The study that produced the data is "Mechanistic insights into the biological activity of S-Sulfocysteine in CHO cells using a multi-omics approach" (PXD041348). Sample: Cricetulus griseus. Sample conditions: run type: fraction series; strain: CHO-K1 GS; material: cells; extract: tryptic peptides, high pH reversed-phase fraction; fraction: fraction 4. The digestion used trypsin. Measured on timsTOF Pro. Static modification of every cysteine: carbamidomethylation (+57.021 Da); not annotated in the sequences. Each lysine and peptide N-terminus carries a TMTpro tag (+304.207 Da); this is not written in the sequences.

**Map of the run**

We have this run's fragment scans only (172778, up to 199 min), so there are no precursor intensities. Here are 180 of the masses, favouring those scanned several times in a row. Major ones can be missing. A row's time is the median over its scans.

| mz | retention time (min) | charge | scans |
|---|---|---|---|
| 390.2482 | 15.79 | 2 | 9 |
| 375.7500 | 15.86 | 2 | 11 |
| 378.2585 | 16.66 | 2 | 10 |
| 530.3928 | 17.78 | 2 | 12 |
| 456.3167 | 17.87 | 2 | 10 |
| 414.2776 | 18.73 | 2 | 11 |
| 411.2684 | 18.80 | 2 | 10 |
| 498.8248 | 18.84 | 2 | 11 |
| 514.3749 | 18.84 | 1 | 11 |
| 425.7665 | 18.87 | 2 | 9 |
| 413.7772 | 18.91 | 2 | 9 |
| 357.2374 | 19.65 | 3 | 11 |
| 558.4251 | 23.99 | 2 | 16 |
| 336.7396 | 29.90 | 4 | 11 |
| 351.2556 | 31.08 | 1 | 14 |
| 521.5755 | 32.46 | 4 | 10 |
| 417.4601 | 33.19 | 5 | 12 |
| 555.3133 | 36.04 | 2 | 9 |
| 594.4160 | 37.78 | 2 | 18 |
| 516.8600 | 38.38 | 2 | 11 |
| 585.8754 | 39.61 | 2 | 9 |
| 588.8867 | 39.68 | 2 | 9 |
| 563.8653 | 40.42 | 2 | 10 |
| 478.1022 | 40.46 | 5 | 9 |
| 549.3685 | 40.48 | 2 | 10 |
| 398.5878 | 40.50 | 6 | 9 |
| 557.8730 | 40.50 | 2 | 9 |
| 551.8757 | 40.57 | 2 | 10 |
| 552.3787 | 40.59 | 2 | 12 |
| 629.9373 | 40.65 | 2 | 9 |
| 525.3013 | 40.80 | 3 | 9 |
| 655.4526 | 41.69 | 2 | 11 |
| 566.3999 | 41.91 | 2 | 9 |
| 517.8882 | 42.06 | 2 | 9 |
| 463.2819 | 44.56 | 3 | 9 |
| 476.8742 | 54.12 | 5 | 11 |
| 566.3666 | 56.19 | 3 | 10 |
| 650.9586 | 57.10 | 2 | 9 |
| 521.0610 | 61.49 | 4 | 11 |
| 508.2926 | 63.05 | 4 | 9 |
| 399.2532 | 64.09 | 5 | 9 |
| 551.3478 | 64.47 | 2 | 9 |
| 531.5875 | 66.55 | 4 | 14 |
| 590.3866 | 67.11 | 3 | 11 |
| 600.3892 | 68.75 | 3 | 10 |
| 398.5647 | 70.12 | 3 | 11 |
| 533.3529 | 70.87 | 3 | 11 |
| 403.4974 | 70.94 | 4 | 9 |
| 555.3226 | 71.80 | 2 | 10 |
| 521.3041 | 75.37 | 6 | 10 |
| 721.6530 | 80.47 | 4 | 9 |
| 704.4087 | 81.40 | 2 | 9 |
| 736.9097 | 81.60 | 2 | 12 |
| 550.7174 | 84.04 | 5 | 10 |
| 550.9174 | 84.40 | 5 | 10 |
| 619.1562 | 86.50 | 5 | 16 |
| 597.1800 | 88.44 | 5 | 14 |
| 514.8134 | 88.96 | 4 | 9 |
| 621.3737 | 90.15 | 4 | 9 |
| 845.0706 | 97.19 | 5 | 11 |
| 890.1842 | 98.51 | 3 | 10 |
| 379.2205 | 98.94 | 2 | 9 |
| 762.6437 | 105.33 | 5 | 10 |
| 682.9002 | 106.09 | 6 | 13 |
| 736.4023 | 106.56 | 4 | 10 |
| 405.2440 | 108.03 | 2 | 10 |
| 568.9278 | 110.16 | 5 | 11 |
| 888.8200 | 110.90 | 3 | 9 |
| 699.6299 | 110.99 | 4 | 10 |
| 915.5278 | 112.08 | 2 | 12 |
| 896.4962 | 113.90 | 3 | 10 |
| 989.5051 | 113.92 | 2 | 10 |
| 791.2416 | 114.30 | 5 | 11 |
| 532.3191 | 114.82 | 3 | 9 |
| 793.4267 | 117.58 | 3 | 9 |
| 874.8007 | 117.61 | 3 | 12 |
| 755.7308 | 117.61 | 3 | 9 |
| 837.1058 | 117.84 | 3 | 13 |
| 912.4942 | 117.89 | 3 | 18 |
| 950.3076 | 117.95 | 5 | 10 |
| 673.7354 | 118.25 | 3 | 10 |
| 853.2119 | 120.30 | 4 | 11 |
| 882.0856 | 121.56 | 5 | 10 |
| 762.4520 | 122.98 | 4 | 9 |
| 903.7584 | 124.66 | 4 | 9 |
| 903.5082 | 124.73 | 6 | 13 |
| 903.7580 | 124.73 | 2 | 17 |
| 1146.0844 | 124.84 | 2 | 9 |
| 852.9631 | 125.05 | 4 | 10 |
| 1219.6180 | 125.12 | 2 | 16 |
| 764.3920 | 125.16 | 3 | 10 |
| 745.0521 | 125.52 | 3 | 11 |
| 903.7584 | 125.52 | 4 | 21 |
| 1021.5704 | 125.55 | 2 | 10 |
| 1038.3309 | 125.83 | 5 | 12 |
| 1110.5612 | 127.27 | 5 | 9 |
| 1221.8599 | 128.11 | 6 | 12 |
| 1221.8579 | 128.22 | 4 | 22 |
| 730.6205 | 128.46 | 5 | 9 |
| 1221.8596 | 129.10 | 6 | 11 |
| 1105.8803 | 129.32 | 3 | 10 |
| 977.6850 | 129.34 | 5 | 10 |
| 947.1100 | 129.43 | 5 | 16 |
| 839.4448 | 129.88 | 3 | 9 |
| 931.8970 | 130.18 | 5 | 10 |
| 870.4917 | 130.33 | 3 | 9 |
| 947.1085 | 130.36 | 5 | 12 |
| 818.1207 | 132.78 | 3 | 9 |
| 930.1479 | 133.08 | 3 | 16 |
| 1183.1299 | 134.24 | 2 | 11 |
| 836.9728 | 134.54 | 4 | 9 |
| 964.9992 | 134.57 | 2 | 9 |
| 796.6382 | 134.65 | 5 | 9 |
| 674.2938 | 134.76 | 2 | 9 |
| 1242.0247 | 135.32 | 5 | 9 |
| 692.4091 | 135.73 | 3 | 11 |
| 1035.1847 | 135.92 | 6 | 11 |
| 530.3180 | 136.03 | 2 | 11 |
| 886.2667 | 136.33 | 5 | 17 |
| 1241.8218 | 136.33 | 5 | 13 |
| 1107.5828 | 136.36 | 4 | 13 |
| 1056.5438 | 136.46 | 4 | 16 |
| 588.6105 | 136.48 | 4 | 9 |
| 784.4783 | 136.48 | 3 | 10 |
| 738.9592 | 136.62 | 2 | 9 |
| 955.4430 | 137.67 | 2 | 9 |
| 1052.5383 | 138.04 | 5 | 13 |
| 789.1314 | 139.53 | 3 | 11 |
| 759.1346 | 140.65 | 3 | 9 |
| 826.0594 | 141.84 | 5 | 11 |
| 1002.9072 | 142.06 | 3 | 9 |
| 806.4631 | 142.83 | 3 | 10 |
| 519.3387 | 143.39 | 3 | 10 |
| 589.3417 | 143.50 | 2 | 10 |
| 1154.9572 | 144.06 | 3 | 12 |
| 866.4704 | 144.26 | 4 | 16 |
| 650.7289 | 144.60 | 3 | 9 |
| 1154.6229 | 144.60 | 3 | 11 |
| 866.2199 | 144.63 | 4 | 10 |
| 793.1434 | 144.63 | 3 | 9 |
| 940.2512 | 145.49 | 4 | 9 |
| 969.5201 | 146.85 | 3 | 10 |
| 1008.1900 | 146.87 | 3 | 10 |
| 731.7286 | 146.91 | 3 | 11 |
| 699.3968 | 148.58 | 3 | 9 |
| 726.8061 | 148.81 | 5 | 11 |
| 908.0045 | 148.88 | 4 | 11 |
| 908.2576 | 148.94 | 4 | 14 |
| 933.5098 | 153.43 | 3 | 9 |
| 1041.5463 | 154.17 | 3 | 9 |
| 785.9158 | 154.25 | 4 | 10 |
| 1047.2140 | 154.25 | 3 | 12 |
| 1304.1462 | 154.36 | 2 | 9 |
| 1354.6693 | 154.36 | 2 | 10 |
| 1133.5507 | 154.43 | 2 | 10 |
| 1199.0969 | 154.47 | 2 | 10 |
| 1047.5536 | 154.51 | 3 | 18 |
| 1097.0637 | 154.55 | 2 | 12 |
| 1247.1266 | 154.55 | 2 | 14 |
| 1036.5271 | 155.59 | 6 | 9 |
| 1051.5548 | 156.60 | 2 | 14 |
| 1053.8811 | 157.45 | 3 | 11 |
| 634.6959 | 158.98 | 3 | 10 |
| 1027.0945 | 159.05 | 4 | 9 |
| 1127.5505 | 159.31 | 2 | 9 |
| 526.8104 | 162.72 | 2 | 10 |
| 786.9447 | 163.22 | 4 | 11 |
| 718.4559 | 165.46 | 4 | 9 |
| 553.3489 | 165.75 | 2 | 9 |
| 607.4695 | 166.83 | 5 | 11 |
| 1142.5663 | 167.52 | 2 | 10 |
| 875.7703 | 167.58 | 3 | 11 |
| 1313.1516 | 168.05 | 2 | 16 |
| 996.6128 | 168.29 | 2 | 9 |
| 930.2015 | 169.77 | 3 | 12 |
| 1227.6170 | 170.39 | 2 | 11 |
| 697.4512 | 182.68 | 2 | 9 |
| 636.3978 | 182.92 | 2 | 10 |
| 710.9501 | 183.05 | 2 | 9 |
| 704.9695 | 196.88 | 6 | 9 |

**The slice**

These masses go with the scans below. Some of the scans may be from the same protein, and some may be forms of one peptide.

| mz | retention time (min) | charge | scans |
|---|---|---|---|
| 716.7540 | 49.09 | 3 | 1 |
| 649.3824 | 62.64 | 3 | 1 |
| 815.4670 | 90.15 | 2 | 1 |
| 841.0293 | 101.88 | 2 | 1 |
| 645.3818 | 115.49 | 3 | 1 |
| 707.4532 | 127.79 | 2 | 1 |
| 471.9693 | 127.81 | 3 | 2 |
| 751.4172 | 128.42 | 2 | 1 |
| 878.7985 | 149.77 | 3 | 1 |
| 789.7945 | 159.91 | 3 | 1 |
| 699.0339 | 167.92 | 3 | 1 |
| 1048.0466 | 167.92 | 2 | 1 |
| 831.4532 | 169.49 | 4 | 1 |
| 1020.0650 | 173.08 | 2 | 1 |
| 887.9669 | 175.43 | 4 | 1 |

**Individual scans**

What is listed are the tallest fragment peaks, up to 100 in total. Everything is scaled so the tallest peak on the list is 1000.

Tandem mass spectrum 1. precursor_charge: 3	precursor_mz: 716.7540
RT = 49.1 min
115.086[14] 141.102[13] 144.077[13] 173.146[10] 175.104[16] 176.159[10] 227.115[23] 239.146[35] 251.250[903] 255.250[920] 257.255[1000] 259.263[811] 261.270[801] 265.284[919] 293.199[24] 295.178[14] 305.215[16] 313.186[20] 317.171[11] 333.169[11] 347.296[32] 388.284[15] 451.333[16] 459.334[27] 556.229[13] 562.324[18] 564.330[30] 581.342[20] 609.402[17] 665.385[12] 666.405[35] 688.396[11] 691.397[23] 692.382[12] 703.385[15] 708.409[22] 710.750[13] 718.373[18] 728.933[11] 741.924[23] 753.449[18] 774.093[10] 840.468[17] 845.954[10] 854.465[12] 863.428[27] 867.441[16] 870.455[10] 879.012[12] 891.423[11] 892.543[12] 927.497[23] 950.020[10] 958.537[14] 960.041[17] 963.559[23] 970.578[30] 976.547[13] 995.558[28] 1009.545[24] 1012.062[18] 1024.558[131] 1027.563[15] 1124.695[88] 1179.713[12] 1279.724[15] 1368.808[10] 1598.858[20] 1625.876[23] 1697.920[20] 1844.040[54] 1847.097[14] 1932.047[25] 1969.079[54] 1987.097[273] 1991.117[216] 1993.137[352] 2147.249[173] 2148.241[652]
Top hit: SATQKPSSSGSAK (confidence 0.90)
Explained peaks: 666.405 (y4) | 753.449 (y5) | 840.468 (y6) | 927.497 (y7) | 1024.558 (y8) | 728.933 (y9++) | 879.012 (y12++) | 564.330 (b3) | 692.382 (b4) | 1124.695 (b5) | 741.924 (b9++) | 1697.920 (b12) | 710.750 (p-H2O+++) | 2148.241 (p) | 305.215 (tag ion)

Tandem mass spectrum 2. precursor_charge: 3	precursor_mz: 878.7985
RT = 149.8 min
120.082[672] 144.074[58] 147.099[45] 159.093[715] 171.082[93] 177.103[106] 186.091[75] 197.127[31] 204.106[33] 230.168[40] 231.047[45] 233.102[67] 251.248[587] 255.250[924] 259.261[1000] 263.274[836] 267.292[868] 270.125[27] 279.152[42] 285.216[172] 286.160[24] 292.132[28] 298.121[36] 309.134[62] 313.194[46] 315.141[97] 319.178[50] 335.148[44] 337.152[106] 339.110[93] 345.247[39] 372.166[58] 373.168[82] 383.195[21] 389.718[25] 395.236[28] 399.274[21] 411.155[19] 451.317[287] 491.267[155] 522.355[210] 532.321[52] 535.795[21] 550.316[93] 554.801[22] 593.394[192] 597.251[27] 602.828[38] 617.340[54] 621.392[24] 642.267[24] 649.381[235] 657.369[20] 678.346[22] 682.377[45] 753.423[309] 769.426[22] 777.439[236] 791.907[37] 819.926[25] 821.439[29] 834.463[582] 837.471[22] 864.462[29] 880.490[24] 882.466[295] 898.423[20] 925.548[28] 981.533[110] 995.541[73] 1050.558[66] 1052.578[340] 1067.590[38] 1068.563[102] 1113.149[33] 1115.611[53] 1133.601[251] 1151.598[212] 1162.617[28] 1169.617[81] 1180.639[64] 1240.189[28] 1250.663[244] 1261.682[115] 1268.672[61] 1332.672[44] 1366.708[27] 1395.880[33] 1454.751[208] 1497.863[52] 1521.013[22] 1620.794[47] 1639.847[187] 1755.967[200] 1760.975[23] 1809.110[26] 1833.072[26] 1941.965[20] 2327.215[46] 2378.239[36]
Top hit: ASSVQGFSTVWQGLECAAK (confidence 0.99)
Explained peaks: 451.317 (y1) | 522.355 (y2) | 593.394 (y3) | 753.423 (y4) | 882.466 (y5) | 995.541 (y6) | 1052.578 (y7) | 1180.639 (y8) | 1366.708 (y9) | 550.316 (b3) | 649.381 (b4) | 777.439 (b5) | 834.463 (b6) | 981.533 (b7) | 1068.563 (b8) | 1169.617 (b9) | 1268.672 (b10) | 1454.751 (b11) | 1639.847 (b13) | 864.462 (y5-H2O) | 1162.617 (y8-H2O) | 1050.558 (b8-H2O) | 1151.598 (b9-H2O) | 1250.663 (b10-H2O) | 621.392 (a4) | 372.166 (WQG internal) | 120.082 (immonium F) | 159.093 (immonium W)

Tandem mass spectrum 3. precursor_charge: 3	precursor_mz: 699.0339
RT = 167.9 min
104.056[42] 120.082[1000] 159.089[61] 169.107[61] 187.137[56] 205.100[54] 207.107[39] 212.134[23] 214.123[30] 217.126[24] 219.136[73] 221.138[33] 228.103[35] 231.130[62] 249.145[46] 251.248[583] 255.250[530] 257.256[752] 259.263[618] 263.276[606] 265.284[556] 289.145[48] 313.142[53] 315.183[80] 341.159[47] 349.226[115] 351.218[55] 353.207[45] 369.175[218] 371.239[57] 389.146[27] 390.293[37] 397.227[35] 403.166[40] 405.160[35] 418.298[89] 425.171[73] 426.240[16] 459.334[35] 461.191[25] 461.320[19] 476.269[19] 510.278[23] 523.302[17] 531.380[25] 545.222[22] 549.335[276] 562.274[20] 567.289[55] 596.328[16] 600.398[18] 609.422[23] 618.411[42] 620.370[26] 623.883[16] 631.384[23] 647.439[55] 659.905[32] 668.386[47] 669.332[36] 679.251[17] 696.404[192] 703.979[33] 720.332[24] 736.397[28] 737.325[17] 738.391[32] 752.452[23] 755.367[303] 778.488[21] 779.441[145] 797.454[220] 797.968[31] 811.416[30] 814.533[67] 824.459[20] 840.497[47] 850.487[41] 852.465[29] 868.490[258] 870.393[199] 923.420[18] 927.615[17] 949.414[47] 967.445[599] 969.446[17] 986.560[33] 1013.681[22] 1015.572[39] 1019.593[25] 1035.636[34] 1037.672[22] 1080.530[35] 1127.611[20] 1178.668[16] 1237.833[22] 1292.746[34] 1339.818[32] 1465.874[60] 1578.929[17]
Top hit: LMFTAFLPDSTGSFTR (confidence 0.99)
Explained peaks: 567.289 (y5) | 755.367 (y7) | 870.393 (y8) | 967.445 (y9) | 1080.530 (y10) | 418.298 (b1) | 549.335 (b2) | 696.404 (b3) | 797.454 (b4) | 868.490 (b5) | 779.441 (b4-H2O) | 850.487 (b5-H2O) | 840.497 (a5) | 545.222 (PDSTGS internal) | 120.082 (immonium F)

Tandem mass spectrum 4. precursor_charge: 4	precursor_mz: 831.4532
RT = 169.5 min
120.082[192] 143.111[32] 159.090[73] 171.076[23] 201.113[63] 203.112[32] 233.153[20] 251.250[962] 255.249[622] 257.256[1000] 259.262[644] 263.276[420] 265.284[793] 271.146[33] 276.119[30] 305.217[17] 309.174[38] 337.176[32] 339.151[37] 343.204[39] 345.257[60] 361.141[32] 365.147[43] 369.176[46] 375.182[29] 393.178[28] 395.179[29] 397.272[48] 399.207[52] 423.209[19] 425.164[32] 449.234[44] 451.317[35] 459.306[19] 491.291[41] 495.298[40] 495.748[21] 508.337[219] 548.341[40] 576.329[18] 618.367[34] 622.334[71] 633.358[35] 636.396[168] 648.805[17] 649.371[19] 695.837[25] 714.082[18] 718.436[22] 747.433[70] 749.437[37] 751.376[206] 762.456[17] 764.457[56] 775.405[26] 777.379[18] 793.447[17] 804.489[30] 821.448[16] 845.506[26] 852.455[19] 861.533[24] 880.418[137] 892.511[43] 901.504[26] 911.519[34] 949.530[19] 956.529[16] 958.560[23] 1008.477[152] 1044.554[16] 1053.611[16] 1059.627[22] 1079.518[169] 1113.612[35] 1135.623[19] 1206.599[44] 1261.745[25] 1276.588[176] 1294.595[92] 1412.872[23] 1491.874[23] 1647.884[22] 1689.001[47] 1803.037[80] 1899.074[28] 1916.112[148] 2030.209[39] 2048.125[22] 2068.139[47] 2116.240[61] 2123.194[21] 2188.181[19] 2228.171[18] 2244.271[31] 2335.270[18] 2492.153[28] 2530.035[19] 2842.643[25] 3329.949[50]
Top hit: WMEEQAQSLIDKTTAAFQQGK (confidence 0.99)
Explained peaks: 451.317 (y1) | 508.337 (y2) | 636.396 (y3) | 764.457 (y4) | 911.519 (y5) | 1053.611 (y7) | 1803.037 (y11) | 1916.112 (y12) | 958.560 (y12++) | 2116.240 (y14) | 2244.271 (y15) | 491.291 (b1) | 622.334 (b2) | 751.376 (b3) | 880.418 (b4) | 1008.477 (b5) | 1079.518 (b6) | 1294.595 (b8) | 2068.139 (b12) | 1135.623 (b14++) | 747.433 (y4-NH3) | 1899.074 (y12-NH3) | 1276.588 (b8-H2O) | 120.082 (immonium F) | 159.090 (immonium W)

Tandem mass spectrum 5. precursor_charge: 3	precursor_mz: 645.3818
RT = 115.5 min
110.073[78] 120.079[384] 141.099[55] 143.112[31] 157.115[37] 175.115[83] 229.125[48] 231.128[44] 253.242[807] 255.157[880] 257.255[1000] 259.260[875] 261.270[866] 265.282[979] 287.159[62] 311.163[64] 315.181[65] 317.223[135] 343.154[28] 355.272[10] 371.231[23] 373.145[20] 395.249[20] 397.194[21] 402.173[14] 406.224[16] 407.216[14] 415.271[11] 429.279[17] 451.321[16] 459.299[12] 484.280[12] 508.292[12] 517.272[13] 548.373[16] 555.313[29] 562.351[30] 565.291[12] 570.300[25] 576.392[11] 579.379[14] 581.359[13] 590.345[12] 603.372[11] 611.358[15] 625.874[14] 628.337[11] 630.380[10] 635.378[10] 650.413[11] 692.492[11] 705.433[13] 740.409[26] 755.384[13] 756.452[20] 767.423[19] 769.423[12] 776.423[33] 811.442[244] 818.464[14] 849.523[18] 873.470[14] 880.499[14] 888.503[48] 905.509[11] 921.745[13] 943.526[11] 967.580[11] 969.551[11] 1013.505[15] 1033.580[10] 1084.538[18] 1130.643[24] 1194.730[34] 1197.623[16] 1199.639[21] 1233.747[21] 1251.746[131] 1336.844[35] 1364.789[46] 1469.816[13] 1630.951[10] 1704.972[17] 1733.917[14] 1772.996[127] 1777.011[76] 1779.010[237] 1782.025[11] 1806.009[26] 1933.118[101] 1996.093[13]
Top hit: KLASDAGIFFTR (confidence 0.90)
Explained peaks: 570.300 (y4) | 740.409 (y6) | 811.442 (y7) | 406.224 (y7++) | 1013.505 (y9) | 1084.538 (y10) | 1197.623 (y11) | 562.351 (b5++) | 1194.730 (b6) | 1251.746 (b7) | 756.452 (b9++) | 880.499 (b11++) | 1233.747 (b7-H2O) | 120.079 (immonium F)

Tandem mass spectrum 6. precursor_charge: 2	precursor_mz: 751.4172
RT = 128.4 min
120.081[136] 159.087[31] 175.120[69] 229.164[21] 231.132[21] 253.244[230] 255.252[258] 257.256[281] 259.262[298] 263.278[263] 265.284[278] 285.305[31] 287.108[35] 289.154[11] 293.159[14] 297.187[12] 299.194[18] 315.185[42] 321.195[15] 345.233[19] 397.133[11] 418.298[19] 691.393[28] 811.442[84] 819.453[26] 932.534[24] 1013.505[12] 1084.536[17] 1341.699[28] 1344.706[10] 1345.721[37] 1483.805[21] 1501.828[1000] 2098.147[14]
Against scan 5, the neutral mass is about 432.30 Da lighter. The peaks in common include scan 5's y7, y9 and y10. Shifted by that mass: scan 5's b7 to 819.453 (b6 here).
Top hit: LASDAGIFFTR (confidence 0.90)
Explained peaks: 175.120 (y1) | 811.442 (y7) | 1013.505 (y9) | 1084.536 (y10) | 418.298 (b1) | 691.393 (b4) | 819.453 (b6) | 932.534 (b7) | 1501.828 (p) | 120.081 (immonium F)

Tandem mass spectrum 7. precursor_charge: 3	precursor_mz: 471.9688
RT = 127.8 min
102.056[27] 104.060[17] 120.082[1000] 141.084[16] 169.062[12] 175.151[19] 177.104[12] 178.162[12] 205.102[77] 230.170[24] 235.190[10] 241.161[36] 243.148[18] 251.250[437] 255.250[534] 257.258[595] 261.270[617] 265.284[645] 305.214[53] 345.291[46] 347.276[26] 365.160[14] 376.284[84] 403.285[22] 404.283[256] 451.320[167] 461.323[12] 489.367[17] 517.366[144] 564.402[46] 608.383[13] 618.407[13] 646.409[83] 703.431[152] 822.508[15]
Top hit: VLEGFIK (confidence 0.99)
Explained peaks: 451.320 (y1) | 564.402 (y2) | 404.283 (b1) | 517.366 (b2) | 646.409 (b3) | 703.431 (b4) | 376.284 (a1) | 489.367 (a2) | 102.056 (immonium E) | 120.082 (immonium F) | 305.214 (tag ion)

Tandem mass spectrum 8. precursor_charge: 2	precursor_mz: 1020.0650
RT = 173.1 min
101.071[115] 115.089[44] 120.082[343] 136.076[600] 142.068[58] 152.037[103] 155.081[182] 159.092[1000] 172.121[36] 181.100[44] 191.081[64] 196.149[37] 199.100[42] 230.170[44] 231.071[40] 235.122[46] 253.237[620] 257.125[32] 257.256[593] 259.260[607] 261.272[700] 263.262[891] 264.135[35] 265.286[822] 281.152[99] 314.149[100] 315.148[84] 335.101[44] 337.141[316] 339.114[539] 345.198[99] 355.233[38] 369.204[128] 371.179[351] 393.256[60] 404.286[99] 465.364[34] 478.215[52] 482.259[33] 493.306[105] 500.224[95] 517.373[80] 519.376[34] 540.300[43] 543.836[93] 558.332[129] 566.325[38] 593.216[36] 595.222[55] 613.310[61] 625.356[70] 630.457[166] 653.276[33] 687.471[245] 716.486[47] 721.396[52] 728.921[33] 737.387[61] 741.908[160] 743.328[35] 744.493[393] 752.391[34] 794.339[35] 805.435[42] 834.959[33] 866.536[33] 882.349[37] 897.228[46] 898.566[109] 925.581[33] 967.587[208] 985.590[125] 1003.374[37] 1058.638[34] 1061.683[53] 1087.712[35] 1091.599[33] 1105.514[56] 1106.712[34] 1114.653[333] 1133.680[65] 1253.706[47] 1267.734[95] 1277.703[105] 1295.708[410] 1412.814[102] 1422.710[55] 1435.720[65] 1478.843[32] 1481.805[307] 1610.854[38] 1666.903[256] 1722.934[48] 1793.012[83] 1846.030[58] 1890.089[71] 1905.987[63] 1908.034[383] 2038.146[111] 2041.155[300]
Top hit: not identified

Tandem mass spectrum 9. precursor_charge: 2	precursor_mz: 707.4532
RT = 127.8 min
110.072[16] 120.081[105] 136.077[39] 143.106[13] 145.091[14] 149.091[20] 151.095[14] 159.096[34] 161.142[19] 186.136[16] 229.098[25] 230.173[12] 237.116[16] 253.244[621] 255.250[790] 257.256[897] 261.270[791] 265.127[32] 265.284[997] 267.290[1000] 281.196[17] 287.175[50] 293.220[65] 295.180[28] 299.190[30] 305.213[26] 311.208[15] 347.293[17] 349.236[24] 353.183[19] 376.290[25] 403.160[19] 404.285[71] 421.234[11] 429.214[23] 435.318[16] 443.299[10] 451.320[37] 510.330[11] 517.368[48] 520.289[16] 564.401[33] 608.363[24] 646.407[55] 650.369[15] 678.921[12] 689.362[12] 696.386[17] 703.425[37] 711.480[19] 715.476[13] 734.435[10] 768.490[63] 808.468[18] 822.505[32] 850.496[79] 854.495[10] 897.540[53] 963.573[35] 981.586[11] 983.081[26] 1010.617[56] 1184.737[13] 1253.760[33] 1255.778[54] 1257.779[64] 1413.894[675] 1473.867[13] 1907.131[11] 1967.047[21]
Same neutral mass as scan 7, at another charge and at about the same time. The peaks in common include that scan's b1, b2, b3, b4, y1 and y2.
Top hit: VLEGFIK (confidence 0.90)
Explained peaks: 451.320 (y1) | 564.401 (y2) | 711.480 (y3) | 768.490 (y4) | 897.540 (y5) | 1010.617 (y6) | 404.285 (b1) | 517.368 (b2) | 646.407 (b3) | 703.425 (b4) | 850.496 (b5) | 963.573 (b6) | 376.290 (a1) | 822.505 (a5) | 1413.894 (p) | 120.081 (immonium F) | 305.213 (tag ion)

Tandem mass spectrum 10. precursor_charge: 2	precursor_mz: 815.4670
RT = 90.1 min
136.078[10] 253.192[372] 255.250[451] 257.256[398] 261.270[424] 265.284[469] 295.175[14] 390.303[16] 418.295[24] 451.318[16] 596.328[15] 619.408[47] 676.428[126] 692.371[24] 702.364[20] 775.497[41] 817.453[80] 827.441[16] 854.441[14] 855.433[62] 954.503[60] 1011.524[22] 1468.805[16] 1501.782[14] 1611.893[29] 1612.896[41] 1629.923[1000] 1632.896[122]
Top hit: ICNYVGPAK (confidence 0.90)
Explained peaks: 451.318 (y1) | 619.408 (y3) | 676.428 (y4) | 775.497 (y5) | 418.295 (b1) | 692.371 (b3) | 855.433 (b4) | 954.503 (b5) | 1011.524 (b6) | 390.303 (a1) | 827.441 (a4) | 1629.923 (p)

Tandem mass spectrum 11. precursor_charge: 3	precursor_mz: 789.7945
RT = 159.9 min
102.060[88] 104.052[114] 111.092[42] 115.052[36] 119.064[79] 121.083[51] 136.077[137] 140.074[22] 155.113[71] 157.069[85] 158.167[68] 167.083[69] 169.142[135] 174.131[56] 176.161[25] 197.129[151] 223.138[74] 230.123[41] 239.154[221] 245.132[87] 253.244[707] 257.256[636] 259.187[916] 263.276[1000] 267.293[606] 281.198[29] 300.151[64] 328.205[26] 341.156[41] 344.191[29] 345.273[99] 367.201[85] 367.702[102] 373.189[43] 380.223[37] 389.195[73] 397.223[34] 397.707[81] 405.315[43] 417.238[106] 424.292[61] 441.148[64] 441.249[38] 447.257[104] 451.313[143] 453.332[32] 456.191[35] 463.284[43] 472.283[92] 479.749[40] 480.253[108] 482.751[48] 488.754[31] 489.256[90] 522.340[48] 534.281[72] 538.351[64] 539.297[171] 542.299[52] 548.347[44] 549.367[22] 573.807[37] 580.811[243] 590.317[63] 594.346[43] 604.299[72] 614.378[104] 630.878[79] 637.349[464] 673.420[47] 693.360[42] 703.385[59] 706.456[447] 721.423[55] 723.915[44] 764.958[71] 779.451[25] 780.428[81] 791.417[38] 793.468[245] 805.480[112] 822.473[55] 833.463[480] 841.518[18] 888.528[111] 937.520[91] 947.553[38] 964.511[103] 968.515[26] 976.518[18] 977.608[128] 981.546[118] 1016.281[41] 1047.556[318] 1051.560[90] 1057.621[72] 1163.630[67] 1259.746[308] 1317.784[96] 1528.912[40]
Top hit: SSSAPVMLTVLALSPASK (confidence 0.90)
Explained peaks: 451.313 (y1) | 538.351 (y2) | 793.468 (y5) | 977.608 (y7) | 637.349 (b4) | 833.463 (b6) | 964.511 (b7) | 104.052 (immonium M)

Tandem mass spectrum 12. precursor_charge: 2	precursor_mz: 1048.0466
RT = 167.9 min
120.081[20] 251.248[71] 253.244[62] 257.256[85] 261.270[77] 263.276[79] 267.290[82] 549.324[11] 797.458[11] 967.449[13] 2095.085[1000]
Top hit: LMFTAFLPDSTGSFTR (confidence 0.60)
Explained peaks: 967.449 (y9) | 797.458 (b4) | 2095.085 (p) | 120.081 (immonium F)

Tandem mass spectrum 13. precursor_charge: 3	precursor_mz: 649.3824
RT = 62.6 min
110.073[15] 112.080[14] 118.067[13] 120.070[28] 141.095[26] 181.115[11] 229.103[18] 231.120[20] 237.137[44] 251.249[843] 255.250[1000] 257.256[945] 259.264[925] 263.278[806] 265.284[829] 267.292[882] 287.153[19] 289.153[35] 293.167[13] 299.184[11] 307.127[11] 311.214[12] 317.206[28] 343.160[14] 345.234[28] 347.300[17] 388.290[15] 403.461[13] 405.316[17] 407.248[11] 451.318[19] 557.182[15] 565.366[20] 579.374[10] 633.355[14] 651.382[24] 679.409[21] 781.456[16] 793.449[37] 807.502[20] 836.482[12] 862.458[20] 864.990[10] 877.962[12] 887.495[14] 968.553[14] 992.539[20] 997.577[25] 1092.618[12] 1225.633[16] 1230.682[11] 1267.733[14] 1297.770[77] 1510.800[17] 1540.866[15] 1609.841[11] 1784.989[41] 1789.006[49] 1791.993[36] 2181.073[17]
Top hit: TKWENNNK (confidence 0.80)
Explained peaks: 451.318 (y1) | 565.366 (y2) | 679.409 (y3) | 793.449 (y4) | 1540.866 (y7) | 1267.733 (b5)

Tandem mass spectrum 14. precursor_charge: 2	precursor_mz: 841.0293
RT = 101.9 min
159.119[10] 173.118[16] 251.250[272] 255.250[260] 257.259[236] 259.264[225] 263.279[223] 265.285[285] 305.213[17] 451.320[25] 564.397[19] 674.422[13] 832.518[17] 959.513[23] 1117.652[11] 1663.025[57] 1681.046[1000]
Top hit: LQQTTQLIK (confidence 0.85)
Explained peaks: 451.320 (y1) | 564.397 (y2) | 674.422 (b3) | 1117.652 (b7) | 832.518 (p-NH3++) | 1681.046 (p) | 305.213 (tag ion)

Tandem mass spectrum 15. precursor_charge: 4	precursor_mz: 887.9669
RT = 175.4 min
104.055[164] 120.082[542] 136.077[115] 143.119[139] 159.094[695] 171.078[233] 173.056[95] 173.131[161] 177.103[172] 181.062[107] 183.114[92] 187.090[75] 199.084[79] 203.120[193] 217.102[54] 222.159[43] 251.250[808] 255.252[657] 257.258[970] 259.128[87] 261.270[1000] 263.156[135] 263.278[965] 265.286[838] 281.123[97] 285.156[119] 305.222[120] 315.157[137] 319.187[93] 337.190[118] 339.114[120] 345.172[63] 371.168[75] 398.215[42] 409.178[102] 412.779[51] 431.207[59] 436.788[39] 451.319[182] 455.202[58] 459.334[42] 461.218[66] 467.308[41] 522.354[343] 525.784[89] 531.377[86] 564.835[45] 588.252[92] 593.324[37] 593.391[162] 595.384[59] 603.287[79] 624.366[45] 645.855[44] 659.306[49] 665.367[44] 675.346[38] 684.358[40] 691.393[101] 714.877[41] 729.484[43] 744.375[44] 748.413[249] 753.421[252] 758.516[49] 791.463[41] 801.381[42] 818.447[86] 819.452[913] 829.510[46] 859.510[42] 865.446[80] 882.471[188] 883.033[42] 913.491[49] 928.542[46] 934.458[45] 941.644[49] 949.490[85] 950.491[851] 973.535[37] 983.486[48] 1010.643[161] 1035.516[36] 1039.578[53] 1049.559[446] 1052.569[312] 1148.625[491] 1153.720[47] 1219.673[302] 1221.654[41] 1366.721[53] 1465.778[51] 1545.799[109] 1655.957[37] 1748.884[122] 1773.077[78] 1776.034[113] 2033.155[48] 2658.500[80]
Against scan 2, the neutral mass is about 914.46 Da heavier. The peaks in common include that scan's y1, y2, y3, y4, y5, y7 and y9.
Top hit: SALDGAMVVAASSVQGFSTVWQGLECAAK (confidence 0.99)
Explained peaks: 451.319 (y1) | 522.354 (y2) | 593.391 (y3) | 753.421 (y4) | 882.471 (y5) | 1052.569 (y7) | 1366.721 (y9) | 1465.778 (y10) | 691.393 (b4) | 748.413 (b5) | 819.452 (b6) | 950.491 (b7) | 1049.559 (b8) | 1148.625 (b9) | 1219.673 (b10) | 865.446 (y5-NH3) | 675.346 (y9-NH3++) | 285.156 (VQG internal) | 104.055 (immonium M) | 120.082 (immonium F) | 159.094 (immonium W)

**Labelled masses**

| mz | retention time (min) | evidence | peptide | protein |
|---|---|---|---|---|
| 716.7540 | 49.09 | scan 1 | SATQKPSSSGSAK | Txlng |
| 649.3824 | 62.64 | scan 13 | TKWENNNK (uncertain) | Txlng, if the peptide is right |
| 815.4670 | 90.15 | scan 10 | ICNYVGPAK | Nuclear factor NF-kappa-B p105 subunit (A0A061IK11) |
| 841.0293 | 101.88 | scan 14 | LQQTTQLIK | Txlng |
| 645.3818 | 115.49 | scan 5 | KLASDAGIFFTR | Sh3glb2 |
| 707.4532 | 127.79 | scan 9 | VLEGFIK | Creld1 |
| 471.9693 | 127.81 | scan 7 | VLEGFIK | Creld1 |
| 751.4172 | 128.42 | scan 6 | LASDAGIFFTR | Sh3glb2 |
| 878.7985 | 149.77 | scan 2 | ASSVQGFSTVWQGLECAAK | Spartin (A0A061IPX9) |
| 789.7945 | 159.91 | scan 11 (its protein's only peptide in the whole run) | SSSAPVMLTVLALSPASK | Icam4 (rests on one peptide) |
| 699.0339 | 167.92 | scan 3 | LMFTAFLPDSTGSFTR | Nuclear factor NF-kappa-B p105 subunit (A0A061IK11) |
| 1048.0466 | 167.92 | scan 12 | LMFTAFLPDSTGSFTR (uncertain) | Nuclear factor NF-kappa-B p105 subunit (A0A061IK11), if the peptide is right |
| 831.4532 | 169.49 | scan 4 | WMEEQAQSLIDKTTAAFQQGK | Snrpc |
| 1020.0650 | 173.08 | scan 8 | unassigned | - |
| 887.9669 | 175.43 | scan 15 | SALDGAMVVAASSVQGFSTVWQGLECAAK | Spartin (A0A061IPX9) |

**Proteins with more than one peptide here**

- Scans 1 and 14: 2 peptides of Gamma-taxilin (Txlng, A0A061HYT0). These scans cover residues 308-316 and 510-522 of its 528 residues. Scan 13 may belong here too.
- Scans 2 and 15: 2 peptides of Spartin (H671_1g1417, A0A061IPX9). These scans cover residues 558-586 of its 715 residues.
- Scans 3 and 10: 2 peptides of Nuclear factor NF-kappa-B p105 subunit (H671_1g2191, A0A061IK11). These scans cover residues 250-258 and 378-393 of its 1137 residues. Scan 12 may belong here too.
- Scans 5 and 6: 2 peptides of Endophilin-B2 (Sh3glb2, A0A8C2MPT0). These scans cover residues 7-18 of its 404 residues.